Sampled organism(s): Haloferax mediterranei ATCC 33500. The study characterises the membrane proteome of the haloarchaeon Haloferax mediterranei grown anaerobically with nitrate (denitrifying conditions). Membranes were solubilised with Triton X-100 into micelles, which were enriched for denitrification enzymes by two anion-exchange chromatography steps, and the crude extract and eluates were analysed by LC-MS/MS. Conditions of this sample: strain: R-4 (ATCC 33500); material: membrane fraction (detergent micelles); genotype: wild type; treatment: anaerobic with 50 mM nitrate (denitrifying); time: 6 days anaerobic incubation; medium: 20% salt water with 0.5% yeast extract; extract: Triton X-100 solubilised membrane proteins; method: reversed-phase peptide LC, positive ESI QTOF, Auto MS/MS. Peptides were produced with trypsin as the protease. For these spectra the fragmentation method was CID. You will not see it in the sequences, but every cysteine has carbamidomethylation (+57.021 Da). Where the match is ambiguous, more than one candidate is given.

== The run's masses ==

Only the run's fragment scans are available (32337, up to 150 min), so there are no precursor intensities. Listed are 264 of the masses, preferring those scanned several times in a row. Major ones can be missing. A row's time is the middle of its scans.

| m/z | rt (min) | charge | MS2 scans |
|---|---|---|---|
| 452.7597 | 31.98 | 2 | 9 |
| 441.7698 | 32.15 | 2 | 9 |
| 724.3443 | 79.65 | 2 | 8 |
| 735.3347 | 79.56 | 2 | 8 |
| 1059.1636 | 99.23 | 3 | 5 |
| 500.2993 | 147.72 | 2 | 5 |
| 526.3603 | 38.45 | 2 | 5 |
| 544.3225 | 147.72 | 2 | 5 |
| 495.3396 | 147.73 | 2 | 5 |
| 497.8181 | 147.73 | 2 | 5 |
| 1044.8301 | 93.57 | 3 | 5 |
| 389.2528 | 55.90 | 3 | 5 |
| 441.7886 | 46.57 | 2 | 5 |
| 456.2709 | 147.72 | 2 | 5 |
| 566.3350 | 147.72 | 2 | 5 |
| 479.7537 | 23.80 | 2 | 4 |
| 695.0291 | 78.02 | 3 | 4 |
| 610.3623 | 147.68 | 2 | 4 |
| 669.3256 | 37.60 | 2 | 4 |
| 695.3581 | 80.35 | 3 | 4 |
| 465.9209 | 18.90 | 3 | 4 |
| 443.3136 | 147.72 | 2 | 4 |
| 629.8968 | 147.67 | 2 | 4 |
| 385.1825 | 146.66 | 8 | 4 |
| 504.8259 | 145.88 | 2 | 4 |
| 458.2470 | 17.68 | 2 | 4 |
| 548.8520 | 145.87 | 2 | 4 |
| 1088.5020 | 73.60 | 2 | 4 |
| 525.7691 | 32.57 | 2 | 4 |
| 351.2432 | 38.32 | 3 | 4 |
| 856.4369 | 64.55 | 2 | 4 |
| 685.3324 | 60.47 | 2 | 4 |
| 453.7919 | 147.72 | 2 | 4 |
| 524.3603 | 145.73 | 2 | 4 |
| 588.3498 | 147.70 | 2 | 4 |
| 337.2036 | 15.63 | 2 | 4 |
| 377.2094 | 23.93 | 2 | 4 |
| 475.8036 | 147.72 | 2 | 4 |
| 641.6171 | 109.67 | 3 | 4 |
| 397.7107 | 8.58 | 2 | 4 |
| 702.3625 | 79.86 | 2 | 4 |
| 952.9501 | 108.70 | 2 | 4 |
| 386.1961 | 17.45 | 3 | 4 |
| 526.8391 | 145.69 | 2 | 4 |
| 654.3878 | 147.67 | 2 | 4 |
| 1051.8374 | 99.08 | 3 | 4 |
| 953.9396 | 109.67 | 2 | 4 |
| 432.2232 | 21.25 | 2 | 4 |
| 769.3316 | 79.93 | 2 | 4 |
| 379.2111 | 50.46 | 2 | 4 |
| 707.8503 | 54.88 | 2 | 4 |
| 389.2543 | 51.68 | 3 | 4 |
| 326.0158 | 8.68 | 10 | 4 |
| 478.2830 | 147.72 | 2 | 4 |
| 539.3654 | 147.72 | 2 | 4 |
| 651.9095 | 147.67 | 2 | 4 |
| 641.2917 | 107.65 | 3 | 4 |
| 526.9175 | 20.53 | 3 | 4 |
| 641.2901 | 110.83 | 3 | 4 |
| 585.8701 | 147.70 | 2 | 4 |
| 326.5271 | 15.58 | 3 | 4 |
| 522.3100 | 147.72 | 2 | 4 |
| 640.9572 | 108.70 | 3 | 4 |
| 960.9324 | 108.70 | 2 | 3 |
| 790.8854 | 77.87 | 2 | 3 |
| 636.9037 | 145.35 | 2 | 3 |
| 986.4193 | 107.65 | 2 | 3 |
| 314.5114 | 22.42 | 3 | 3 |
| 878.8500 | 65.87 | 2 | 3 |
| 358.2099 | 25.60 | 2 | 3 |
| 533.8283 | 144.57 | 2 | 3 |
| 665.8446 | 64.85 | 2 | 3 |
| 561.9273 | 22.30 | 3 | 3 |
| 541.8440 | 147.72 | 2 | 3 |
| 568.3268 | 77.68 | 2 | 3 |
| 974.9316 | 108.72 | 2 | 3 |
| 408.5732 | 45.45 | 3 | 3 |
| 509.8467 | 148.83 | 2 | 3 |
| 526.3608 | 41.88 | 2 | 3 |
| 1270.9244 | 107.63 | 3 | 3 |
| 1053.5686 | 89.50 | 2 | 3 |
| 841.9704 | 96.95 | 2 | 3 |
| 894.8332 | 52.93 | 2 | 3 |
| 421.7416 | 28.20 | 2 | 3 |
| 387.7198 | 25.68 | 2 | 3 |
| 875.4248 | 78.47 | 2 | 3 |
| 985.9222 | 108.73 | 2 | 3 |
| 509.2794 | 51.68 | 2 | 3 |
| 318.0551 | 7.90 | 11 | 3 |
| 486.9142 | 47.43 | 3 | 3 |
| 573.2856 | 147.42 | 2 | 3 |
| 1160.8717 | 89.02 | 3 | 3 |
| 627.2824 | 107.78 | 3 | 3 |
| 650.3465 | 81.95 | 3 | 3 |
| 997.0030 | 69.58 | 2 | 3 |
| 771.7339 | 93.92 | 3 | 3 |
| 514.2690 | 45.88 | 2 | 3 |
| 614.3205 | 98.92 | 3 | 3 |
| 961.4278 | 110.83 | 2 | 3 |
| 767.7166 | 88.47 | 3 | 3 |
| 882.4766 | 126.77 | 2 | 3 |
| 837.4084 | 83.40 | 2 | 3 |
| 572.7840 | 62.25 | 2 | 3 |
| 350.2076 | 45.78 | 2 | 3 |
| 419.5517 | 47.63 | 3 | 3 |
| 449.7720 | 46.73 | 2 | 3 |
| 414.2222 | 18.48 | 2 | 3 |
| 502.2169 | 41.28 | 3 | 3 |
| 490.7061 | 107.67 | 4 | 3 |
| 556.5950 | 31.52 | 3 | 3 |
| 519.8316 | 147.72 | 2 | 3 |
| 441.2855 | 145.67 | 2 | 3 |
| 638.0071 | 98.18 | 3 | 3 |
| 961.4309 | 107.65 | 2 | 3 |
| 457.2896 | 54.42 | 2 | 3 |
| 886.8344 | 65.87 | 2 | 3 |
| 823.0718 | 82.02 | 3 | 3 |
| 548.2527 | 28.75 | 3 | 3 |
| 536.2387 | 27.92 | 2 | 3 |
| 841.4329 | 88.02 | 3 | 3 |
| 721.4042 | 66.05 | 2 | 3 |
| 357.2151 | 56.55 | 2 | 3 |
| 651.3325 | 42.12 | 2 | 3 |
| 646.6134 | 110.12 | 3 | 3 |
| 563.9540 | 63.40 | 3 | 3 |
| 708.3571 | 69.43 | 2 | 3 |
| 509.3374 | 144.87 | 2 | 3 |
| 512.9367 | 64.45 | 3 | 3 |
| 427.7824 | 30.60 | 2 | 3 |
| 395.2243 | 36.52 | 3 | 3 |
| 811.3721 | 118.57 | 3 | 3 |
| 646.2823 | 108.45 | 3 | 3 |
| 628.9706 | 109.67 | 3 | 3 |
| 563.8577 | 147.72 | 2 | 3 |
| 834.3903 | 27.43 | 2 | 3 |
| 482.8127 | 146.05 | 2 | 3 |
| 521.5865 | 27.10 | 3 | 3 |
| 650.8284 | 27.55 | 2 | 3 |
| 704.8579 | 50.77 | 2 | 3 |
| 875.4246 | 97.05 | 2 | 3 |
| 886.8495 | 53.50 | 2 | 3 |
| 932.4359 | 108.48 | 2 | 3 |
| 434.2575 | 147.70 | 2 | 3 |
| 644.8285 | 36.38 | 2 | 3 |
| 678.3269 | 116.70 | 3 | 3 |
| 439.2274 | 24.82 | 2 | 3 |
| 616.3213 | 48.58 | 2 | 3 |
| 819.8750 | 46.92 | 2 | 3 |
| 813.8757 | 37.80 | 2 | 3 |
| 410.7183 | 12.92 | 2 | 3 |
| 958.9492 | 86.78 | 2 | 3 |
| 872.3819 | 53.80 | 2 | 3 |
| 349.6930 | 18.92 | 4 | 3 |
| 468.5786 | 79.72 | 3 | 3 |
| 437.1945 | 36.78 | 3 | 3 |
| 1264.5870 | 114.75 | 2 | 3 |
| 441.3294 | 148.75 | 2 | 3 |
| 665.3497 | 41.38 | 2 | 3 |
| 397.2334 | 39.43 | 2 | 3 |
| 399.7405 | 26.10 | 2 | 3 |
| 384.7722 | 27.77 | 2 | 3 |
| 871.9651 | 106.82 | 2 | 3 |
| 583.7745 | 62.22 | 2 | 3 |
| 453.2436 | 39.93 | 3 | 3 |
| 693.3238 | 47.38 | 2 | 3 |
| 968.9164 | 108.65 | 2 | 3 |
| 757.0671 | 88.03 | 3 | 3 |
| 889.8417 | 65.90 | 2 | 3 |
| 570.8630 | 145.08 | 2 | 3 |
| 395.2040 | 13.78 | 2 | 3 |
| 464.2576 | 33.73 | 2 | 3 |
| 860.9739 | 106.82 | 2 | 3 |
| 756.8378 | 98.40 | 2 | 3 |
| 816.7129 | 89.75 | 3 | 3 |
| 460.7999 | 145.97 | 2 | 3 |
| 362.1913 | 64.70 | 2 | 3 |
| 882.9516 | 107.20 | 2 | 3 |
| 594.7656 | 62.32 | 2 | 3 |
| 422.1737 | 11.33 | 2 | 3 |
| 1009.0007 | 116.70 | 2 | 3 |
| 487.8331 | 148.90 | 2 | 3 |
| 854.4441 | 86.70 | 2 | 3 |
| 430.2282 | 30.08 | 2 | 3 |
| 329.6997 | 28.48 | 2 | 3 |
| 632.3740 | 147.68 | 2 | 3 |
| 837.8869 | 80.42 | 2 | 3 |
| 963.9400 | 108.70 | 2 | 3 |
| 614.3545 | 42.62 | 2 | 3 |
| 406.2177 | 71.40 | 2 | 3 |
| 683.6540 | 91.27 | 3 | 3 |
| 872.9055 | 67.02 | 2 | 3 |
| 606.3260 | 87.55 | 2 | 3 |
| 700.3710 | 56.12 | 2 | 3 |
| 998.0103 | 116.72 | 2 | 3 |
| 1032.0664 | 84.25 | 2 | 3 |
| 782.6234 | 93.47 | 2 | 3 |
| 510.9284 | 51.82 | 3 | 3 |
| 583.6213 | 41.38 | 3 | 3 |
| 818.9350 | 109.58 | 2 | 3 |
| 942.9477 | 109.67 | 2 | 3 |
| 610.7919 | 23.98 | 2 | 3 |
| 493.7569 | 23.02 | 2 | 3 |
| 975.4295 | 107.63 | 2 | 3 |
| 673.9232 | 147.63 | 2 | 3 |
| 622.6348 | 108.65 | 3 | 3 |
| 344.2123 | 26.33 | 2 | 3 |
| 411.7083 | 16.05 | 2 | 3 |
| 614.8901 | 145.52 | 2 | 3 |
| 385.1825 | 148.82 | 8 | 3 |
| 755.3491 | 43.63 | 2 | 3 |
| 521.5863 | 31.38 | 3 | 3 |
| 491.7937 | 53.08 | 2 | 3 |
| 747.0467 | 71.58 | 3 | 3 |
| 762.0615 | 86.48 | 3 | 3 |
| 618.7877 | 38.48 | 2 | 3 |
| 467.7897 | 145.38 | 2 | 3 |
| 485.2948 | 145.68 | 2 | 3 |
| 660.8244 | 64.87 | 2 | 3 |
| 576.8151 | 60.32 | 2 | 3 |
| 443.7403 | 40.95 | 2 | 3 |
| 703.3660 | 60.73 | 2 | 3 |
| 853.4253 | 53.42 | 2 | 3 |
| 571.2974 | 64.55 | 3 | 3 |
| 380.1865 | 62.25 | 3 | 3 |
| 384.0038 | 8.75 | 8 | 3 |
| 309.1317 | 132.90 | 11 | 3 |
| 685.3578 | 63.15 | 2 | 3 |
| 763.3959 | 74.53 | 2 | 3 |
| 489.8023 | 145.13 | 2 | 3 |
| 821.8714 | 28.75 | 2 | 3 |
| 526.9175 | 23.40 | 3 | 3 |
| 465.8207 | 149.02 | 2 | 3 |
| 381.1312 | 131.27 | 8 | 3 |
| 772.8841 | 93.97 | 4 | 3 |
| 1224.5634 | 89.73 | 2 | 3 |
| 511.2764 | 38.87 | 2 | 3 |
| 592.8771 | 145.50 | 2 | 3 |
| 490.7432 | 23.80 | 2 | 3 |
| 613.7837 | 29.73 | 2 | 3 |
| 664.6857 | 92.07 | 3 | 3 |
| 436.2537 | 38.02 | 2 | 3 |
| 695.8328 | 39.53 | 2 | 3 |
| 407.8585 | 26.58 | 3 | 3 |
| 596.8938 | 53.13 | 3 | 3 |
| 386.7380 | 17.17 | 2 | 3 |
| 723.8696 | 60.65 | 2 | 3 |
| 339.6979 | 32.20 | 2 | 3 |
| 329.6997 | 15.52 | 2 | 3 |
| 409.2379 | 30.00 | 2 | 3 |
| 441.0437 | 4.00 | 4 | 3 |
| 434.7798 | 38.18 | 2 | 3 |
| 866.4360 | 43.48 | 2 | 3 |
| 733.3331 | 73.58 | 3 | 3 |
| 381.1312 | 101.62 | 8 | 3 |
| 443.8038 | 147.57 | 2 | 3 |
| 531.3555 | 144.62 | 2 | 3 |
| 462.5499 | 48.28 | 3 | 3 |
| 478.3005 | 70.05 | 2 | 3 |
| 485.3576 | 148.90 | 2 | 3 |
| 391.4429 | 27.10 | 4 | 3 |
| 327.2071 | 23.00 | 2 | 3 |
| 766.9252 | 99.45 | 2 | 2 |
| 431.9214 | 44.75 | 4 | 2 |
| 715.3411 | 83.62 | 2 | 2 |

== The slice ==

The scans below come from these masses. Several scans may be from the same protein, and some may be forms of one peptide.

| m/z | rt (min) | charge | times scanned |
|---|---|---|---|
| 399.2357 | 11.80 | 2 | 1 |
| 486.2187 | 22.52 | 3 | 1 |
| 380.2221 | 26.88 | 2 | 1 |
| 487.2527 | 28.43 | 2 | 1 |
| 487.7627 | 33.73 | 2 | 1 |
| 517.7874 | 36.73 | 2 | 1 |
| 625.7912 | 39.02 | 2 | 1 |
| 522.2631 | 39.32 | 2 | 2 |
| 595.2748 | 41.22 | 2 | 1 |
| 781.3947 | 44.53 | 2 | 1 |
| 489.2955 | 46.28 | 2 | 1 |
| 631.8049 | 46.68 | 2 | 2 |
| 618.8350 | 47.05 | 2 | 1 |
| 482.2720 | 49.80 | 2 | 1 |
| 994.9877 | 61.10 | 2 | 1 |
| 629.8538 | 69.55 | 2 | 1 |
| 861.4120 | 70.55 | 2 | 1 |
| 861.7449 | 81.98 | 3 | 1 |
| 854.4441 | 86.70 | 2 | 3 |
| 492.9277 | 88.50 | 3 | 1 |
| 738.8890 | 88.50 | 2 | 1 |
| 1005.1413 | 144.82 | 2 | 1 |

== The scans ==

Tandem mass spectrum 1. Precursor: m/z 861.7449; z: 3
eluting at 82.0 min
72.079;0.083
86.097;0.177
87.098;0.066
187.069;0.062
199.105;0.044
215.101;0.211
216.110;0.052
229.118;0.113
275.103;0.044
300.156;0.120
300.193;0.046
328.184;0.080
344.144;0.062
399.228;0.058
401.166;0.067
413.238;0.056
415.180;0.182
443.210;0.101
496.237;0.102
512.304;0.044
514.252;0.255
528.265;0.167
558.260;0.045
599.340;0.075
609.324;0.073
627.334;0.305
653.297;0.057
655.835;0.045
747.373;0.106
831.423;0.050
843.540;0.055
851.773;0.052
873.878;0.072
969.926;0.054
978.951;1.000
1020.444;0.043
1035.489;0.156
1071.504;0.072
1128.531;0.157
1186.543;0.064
Top candidate: VDIDALPITESDDSDHLPAAEGFR, 0.90
Fragment matches:
V immonium: 72.079
L/I immonium: 86.097
int. DA: 187.069
b2: 215.101
int. DI: 229.118
int. IDA: 300.156
a3: 300.193
b3: 328.184
int. DID: 344.144
int. IDAL: 413.238
int. DIDA: 415.180
b4: 443.210
b5-H2O: 496.237
b5: 514.252
int. PITES: 528.265
a6: 599.340
b6-H2O: 609.324
b6: 627.334
y7: 747.373
y16²⁺: 873.878
y18-H2O²⁺: 969.926
y18²⁺: 978.951
y19²⁺: 1035.489
y21²⁺: 1128.531

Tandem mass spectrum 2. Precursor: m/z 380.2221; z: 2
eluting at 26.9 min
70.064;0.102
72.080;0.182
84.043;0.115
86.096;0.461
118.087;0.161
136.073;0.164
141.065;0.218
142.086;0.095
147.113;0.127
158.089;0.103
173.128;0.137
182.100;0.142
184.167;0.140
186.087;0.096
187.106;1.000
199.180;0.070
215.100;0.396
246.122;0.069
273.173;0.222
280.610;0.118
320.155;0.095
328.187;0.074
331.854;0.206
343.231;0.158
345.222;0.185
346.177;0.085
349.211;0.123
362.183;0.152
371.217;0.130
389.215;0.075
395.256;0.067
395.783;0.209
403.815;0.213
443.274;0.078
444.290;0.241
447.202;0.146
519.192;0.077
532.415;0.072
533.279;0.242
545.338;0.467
Top candidate: no peptide assigned

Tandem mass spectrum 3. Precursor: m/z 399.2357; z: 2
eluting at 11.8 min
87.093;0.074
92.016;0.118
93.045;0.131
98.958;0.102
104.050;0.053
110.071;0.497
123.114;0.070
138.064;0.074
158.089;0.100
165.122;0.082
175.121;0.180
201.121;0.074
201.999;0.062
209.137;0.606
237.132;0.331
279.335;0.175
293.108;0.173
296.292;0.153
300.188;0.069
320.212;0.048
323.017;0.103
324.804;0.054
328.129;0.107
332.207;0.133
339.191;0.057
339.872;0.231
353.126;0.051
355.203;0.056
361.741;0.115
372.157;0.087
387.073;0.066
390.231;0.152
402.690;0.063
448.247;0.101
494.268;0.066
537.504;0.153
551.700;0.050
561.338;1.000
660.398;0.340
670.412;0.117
Top candidate: HVISSVR, 0.99
Fragment matches:
H immonium: 110.071
y1-NH3: 158.089
y1: 175.121
int. IS: 201.121
a2: 209.137
b2: 237.132
int. VIS: 300.188
b3-H2O: 332.207
parent-H2O²⁺: 390.231
y4: 448.247
y5: 561.338
y6: 660.398

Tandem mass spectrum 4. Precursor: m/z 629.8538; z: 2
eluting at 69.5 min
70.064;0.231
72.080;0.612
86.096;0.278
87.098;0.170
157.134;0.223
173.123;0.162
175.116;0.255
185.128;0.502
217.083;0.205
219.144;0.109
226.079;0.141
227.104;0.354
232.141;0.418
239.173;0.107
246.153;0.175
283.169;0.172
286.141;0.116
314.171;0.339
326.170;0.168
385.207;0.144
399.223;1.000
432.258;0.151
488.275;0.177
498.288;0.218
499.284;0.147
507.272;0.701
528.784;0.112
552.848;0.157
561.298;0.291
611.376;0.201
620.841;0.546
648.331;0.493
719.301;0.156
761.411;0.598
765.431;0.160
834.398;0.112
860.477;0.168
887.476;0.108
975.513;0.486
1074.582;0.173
Top candidate: IAVDVLSESIGR, 0.99
Fragment matches:
V immonium: 72.080
L/I immonium: 86.096
a2: 157.134
y1: 175.116
b2: 185.128
int. SE: 217.083
y2: 232.141
int. AVD: 286.141
int. VDV: 314.171
int. AVDV: 385.207
b4: 399.223
y4: 432.258
b5: 498.288
y10-H2O²⁺: 528.784
y5: 561.298
b6: 611.376
parent-H2O²⁺: 620.841
y6: 648.331
y7: 761.411
y8: 860.477
y9: 975.513
y10: 1074.582

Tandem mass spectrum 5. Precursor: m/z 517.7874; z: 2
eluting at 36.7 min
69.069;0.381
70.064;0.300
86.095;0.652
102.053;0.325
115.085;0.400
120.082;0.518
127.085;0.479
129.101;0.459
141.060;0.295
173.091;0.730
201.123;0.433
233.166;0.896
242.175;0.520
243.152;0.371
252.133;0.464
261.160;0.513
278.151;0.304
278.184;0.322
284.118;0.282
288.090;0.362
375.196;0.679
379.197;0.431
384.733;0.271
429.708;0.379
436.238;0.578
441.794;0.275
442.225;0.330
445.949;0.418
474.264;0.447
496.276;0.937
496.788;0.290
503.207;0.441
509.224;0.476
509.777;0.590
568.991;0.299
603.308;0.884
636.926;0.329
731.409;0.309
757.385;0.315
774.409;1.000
Top candidate: no reliable match

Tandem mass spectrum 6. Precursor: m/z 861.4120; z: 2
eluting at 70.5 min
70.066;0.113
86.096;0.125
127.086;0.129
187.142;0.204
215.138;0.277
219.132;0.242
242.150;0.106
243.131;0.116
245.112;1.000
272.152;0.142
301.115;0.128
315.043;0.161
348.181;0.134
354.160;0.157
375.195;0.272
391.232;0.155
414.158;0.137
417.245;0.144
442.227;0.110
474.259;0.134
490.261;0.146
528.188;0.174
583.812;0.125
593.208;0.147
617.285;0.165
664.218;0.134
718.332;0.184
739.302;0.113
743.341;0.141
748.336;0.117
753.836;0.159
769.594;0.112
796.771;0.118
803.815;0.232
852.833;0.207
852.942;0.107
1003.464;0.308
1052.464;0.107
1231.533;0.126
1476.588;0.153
Top candidate: QLEAGTTDSLLDEETV picked at isotope +1, 0.70
Fragment matches:
L/I immonium: 86.096
y2: 219.132
b2: 242.150
y3: 348.181
b3-NH3: 354.160
b4: 442.227

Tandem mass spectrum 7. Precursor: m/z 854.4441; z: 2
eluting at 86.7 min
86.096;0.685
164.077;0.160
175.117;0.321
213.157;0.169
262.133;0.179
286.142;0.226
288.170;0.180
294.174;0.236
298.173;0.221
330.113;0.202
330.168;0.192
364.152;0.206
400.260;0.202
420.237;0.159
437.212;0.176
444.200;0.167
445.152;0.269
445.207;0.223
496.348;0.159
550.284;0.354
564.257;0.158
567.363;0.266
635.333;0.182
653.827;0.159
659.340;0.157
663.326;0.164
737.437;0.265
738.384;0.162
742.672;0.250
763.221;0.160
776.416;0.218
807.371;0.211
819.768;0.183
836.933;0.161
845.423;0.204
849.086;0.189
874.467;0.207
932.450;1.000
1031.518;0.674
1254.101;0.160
Top candidate: LTTDFVVPTMIAEDR, 0.50
Fragment matches:
L/I immonium: 86.096
y1: 175.117
b3-H2O: 298.173
int. TDF: 364.152
b6-H2O: 659.340
b7: 776.416
parent-H2O²⁺: 845.423
y8: 932.450
y9: 1031.518

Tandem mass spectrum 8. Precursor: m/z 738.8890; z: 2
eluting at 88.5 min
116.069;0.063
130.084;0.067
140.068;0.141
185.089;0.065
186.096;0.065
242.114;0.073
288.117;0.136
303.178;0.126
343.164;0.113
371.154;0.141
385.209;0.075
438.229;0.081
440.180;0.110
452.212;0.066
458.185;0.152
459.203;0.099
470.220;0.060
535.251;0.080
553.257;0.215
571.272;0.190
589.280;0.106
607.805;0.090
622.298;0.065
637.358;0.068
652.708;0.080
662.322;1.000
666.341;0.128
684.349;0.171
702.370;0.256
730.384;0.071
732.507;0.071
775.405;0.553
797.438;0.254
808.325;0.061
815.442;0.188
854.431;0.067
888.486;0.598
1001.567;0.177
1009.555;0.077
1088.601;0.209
Top candidate: DATTSLLLPFDAGR, 0.99
Fragment matches:
b3: 288.117
y3: 303.178
b4-H2O: 371.154
b5-H2O: 458.185
b6-H2O: 571.272
b6: 589.280
y6: 662.322
b7-H2O: 684.349
b7: 702.370
y7: 775.405
b8-H2O: 797.438
b8: 815.442
y8: 888.486
y9: 1001.567
y10: 1088.601

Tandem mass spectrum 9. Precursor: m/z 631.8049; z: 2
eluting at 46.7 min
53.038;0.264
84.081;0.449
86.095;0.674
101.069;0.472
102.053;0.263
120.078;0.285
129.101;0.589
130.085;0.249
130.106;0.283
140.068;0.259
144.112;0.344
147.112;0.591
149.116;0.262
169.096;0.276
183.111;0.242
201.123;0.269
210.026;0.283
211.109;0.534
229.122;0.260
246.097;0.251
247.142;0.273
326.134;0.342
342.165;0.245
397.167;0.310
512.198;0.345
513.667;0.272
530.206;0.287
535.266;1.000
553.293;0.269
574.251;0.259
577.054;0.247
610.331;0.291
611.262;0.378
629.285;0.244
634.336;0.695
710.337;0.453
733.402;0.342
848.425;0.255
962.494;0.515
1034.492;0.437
Top candidate: EVDADVVAMGTR, 0.90
Fragment matches:
a2: 201.123
b2-H2O: 211.109
b2: 229.122
b3-H2O: 326.134
b4-H2O: 397.167
b5-H2O: 512.198
b5: 530.206
y5: 535.266
b6-H2O: 611.262
b6: 629.285
y6: 634.336
b7-H2O: 710.337
y7: 733.402
y8: 848.425
y10: 1034.492

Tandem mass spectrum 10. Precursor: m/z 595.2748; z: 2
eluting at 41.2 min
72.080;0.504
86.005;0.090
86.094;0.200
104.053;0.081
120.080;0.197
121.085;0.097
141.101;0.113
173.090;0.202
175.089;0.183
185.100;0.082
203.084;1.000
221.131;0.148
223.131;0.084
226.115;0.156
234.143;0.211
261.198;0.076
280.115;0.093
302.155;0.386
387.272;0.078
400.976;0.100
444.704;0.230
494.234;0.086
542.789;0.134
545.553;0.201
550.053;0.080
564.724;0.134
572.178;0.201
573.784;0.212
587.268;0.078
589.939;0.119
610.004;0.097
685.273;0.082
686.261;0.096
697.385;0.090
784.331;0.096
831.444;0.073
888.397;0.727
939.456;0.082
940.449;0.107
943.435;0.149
Top candidate: MAVPDDDELGK, 0.60
Fragment matches:
V immonium: 72.080
L/I immonium: 86.094
M immonium: 104.053
a2: 175.089
b2: 203.084
b3: 302.155
y8²⁺: 444.704
y9²⁺: 494.234
int. PDDDEL: 685.273
y8: 888.397

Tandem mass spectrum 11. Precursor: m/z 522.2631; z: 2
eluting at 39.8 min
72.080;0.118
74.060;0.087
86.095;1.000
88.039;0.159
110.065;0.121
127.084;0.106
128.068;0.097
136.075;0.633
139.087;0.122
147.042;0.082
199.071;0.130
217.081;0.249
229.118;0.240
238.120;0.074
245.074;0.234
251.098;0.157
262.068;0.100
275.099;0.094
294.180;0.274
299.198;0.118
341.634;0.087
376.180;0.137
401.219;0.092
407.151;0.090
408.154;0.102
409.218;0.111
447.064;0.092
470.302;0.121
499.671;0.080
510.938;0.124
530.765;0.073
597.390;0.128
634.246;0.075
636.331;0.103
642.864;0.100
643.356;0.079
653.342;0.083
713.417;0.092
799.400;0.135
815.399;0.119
Top candidate: LDYGSVAYR, 0.80
Fragment matches:
V immonium: 72.080
L/I immonium: 86.095
D immonium: 88.039
Y immonium: 136.075
b2: 229.118
y3: 409.218
y7: 815.399

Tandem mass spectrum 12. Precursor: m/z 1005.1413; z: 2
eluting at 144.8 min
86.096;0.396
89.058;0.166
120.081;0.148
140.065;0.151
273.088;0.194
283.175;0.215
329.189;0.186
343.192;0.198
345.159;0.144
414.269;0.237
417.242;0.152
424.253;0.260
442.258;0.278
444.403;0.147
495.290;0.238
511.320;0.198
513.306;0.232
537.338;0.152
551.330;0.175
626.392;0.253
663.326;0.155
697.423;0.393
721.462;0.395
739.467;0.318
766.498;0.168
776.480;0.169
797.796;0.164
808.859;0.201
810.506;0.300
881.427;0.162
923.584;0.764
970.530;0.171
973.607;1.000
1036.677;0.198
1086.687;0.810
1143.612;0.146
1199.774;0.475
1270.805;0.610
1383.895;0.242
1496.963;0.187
Top candidate: LAGTVALLALLPVIIFGVTK, 0.90
Fragment matches:
L/I immonium: 86.096
F immonium: 120.081
b4: 343.192
a5: 414.269
b5-H2O: 424.253
b5: 442.258
b6-H2O: 495.290
b6: 513.306
y5: 551.330
b7: 626.392
b8-H2O: 721.462
b8: 739.467
b9: 810.506
b10: 923.584
y9: 973.607
b11: 1036.677
y10: 1086.687
y11: 1199.774
y12: 1270.805
y13: 1383.895
y14: 1496.963

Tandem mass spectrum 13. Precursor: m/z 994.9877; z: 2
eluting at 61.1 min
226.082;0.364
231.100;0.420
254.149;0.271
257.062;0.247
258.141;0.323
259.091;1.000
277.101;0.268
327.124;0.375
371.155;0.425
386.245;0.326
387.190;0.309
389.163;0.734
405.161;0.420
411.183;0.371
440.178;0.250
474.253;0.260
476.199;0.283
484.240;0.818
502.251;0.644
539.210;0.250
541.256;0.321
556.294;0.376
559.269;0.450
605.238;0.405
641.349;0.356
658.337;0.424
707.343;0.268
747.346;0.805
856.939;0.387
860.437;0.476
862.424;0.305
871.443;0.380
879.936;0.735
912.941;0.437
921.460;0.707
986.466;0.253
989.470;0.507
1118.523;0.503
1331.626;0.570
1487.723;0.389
Top candidate: unknown

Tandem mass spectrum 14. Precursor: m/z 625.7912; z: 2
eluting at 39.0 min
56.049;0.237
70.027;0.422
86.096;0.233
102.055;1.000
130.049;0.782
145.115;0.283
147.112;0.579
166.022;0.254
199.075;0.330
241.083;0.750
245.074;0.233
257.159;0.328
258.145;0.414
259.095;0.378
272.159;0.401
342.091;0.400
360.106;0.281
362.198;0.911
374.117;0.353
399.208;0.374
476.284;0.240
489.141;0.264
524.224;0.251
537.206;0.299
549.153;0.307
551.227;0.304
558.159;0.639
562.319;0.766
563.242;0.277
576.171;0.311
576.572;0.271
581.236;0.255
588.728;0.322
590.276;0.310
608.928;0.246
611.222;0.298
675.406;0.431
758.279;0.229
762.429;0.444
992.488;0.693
Top candidate: [+42.0106]-SEDDSLSLSQK, 0.99
Fragment matches:
L/I immonium: 86.096
a1: 102.055
b1: 130.049
y1: 147.112
b2-H2O: 241.083
int. ED: 245.074
y2-H2O: 257.159
y2-NH3: 258.145
b2: 259.095
y3: 362.198
b3: 374.117
b4: 489.141
b5-H2O: 558.159
y5: 562.319
b5: 576.171
y6: 675.406
b7-H2O: 758.279
y7: 762.429
y9: 992.488

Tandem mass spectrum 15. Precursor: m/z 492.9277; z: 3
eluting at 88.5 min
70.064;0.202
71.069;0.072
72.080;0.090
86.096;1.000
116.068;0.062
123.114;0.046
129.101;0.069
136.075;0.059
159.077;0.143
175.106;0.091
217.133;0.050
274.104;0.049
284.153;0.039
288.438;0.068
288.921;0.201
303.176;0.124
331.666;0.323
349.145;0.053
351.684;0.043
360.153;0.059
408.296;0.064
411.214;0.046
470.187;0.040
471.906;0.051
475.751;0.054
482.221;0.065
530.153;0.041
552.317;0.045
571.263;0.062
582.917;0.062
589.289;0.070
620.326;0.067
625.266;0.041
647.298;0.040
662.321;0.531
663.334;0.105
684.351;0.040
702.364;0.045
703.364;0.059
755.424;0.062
The same neutral mass as scan 8, in a different charge state and at about the same time. Shared peaks include scan 8's b6, b7, y3 and y6.
Top candidate: DATTSLLLPFDAGR, 0.90
Fragment matches:
P immonium: 70.064
L/I immonium: 86.096
a2: 159.077
y3: 303.176
y6²⁺: 331.666
int. PFD: 360.153
b6-H2O: 571.263
b6: 589.289
y6: 662.321
b7-H2O: 684.351
b7: 702.364

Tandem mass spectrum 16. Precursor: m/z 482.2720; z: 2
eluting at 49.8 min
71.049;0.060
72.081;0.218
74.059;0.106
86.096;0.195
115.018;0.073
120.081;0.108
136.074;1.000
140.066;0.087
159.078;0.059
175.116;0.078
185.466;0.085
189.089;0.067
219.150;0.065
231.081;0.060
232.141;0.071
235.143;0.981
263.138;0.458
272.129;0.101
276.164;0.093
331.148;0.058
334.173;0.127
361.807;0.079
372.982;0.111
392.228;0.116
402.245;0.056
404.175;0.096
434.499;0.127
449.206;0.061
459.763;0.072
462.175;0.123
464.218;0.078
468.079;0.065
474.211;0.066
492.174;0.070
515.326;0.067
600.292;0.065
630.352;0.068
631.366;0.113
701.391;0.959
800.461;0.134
Top candidate: YVADLLNR, 0.90
Fragment matches:
V immonium: 72.081
L/I immonium: 86.096
Y immonium: 136.074
y1: 175.116
a2: 235.143
b2: 263.138
b3: 334.173
y3: 402.245
b4: 449.206
y4: 515.326
y5: 630.352
y6: 701.391
y7: 800.461

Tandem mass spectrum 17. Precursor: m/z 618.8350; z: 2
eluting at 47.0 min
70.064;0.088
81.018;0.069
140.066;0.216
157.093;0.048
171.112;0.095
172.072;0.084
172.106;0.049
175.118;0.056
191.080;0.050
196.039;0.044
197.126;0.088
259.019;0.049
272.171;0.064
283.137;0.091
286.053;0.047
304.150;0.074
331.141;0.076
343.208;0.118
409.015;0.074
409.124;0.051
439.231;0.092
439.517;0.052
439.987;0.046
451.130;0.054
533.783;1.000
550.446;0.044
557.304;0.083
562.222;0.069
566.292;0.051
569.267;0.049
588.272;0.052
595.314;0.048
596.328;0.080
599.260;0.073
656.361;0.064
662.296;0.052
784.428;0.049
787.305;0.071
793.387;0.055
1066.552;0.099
Top candidate: GLPGQQALEAPR, 0.90
Fragment matches:
P immonium: 70.064
b2: 171.112
y1: 175.118
y2: 272.171
int. PGQ: 283.137
y3: 343.208
y10²⁺: 533.783
int. PGQQAL: 595.314
y6: 656.361
y7: 784.428
y10: 1066.552

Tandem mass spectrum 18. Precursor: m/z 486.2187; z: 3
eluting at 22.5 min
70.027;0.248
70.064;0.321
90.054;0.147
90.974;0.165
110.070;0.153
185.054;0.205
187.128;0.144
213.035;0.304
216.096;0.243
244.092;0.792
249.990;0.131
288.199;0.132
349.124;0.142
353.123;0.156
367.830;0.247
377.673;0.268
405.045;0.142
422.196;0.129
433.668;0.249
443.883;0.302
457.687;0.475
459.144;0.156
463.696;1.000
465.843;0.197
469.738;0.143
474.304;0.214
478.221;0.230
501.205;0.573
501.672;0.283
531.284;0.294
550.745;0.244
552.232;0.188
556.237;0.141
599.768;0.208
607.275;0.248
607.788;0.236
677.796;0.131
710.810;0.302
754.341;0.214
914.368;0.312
Top candidate: NELVSCPNCHAR, 0.90
Fragment matches:
P immonium: 70.064
H immonium: 110.070
a2: 216.096
b2: 244.092
y6²⁺: 377.673
y7²⁺: 457.687
y8²⁺: 501.205
y9²⁺: 550.745
y10²⁺: 607.275
y6: 754.341
y7: 914.368

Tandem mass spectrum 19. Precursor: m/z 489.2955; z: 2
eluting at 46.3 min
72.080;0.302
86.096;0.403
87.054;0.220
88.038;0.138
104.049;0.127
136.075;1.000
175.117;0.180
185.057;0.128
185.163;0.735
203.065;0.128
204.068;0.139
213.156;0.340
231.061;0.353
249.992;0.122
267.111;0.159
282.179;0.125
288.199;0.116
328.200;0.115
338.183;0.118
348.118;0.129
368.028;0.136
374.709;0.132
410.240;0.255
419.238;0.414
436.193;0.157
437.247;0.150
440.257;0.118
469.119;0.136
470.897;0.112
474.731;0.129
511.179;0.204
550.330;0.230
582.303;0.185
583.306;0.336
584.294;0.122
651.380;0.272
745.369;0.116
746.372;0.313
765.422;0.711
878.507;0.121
Top candidate: VLNTIVYR, 0.99
Fragment matches:
V immonium: 72.080
L/I immonium: 86.096
N immonium: 87.054
Y immonium: 136.075
y1: 175.117
a2: 185.163
b2: 213.156
y2: 338.183
b4-H2O: 410.240
y3-H2O: 419.238
y3: 437.247
y4: 550.330
y5: 651.380
y6: 765.422
y7: 878.507

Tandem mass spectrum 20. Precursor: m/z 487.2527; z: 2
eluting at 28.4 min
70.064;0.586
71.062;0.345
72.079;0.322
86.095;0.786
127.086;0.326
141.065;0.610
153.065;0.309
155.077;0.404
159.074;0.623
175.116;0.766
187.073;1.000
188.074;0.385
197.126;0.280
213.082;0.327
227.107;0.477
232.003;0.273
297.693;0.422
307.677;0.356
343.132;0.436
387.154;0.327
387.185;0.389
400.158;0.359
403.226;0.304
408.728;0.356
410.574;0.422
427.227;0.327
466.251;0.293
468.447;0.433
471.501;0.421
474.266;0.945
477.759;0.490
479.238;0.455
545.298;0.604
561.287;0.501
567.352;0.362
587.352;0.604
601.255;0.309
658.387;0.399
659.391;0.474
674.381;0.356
Top candidate: GEEAIAEVR, 0.99
Fragment matches:
V immonium: 72.079
L/I immonium: 86.095
a2: 159.074
y1: 175.116
b2: 187.073
b4: 387.154
y3: 403.226
y4: 474.266
y5: 587.352
y6: 658.387

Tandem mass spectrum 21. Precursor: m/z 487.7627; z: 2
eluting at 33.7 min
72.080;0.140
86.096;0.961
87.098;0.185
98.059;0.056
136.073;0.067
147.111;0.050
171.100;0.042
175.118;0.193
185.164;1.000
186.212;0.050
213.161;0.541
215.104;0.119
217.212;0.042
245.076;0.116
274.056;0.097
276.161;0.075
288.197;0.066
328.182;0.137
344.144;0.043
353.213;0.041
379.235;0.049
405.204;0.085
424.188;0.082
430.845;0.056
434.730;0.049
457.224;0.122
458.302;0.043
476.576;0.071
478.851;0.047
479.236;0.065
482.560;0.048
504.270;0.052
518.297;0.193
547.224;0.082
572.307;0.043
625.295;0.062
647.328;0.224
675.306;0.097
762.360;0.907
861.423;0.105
Top candidate: IVDELETR, 0.95
Fragment matches:
V immonium: 72.080
L/I immonium: 86.096
L/I immonium+i: 87.098
y1: 175.118
a2: 185.164
b2: 213.161
int. DE: 245.076
y2: 276.161
b3: 328.182
int. VDE: 344.144
y3: 405.204
b4: 457.224
parent-NH3²⁺: 479.236
y4: 518.297
y5: 647.328
y6: 762.360
y7: 861.423

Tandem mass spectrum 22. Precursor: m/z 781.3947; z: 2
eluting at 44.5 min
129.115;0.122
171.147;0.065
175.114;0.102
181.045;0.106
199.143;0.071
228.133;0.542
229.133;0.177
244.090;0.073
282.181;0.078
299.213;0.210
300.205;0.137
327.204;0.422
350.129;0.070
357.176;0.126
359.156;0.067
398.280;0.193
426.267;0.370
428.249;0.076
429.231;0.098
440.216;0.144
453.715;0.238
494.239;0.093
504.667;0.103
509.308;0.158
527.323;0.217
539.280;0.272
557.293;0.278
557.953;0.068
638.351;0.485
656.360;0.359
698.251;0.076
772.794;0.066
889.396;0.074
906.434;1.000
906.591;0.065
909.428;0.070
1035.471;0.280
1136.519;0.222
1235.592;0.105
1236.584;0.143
Top candidate: GAVVVTEPPSTGYER, 0.90
Fragment matches:
R immonium: 129.115
int. VV-CO: 171.147
int. VV: 199.143
b3: 228.133
b4: 327.204
b5: 426.267
int. VVTE: 429.231
int. PPSTG: 440.216
y8²⁺: 453.715
b6-H2O: 509.308
b6: 527.323
b7-H2O: 638.351
b7: 656.360
y8-NH3: 889.396
y8: 906.434
y9: 1035.471
y10: 1136.519
y11: 1235.592

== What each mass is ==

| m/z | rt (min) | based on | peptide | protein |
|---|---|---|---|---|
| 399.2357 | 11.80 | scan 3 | HVISSVR | Uncharacterized protein (I3R3A1) |
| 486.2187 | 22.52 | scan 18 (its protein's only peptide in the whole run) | NELVSCPNCHAR | Zinc ribbon domain-containing protein (M0J1G7) (rests on one peptide) |
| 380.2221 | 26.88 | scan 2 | unassigned | - |
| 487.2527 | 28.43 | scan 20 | GEEAIAEVR | Universal stress protein (M0ISR4) |
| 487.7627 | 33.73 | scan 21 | IVDELETR | abgB |
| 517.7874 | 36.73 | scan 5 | unassigned | - |
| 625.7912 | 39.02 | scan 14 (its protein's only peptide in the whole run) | [+42.0106]-SEDDSLSLSQK | Uncharacterized protein (M0J2N3) (rests on one peptide) |
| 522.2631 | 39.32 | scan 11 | LDYGSVAYR (uncertain) | Iron transporter (I3R9G7), if the peptide is right |
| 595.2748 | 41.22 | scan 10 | MAVPDDDELGK (uncertain) | abgB, if the peptide is right |
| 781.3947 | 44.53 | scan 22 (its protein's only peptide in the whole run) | GAVVVTEPPSTGYER | hcp9 (rests on one peptide) |
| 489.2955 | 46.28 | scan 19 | VLNTIVYR | Iron transporter (I3R9G7) |
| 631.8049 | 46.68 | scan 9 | EVDADVVAMGTR | Universal stress protein (M0ISR4) |
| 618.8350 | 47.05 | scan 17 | GLPGQQALEAPR | Iron transporter (I3R9G7) |
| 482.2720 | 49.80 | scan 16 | YVADLLNR | Iron transporter (I3R9G7) |
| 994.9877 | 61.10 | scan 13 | unassigned | - |
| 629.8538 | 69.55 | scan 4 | IAVDVLSESIGR | abgB |
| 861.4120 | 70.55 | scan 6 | QLEAGTTDSLLDEETV picked at isotope +1 (uncertain) | Universal stress protein (M0ISR4), if the peptide is right |
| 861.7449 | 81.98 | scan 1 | VDIDALPITESDDSDHLPAAEGFR | abgB |
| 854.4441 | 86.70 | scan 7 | LTTDFVVPTMIAEDR (only a guess) | Uncharacterized protein (I3R3A1), if the peptide is right |
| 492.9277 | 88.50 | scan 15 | DATTSLLLPFDAGR | Uncharacterized protein (I3R3A1) |
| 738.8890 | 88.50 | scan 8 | DATTSLLLPFDAGR | Uncharacterized protein (I3R3A1) |
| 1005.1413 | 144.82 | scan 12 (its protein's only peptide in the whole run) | LAGTVALLALLPVIIFGVTK | cbaE (rests on one peptide) |

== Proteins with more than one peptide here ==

- Scans 1, 4 and 21: 3 peptides of Amidohydrolase (abgB, I3R4L9). These scans cover residues 34-41, 110-133 and 410-421 of its 427 residues. Scan 10 may belong here too.
- Scans 3, 8 and 15: 2 peptides of Uncharacterized protein (HFX_0993, I3R3A1). These scans cover residues 14-27 and 205-211 of its 346 residues. Scan 7 may belong here too.
- Scans 9 and 20: 2 peptides of Universal stress protein (C439_11218, M0ISR4). These scans cover residues 72-80 and 106-117 of its 162 residues. Scan 6 may belong here too.
- Scans 16, 17 and 19: 3 peptides of Iron transporter (HFX_5040, I3R9G7). These scans cover residues 296-315 and 513-520 of its 609 residues. Scan 11 may belong here too.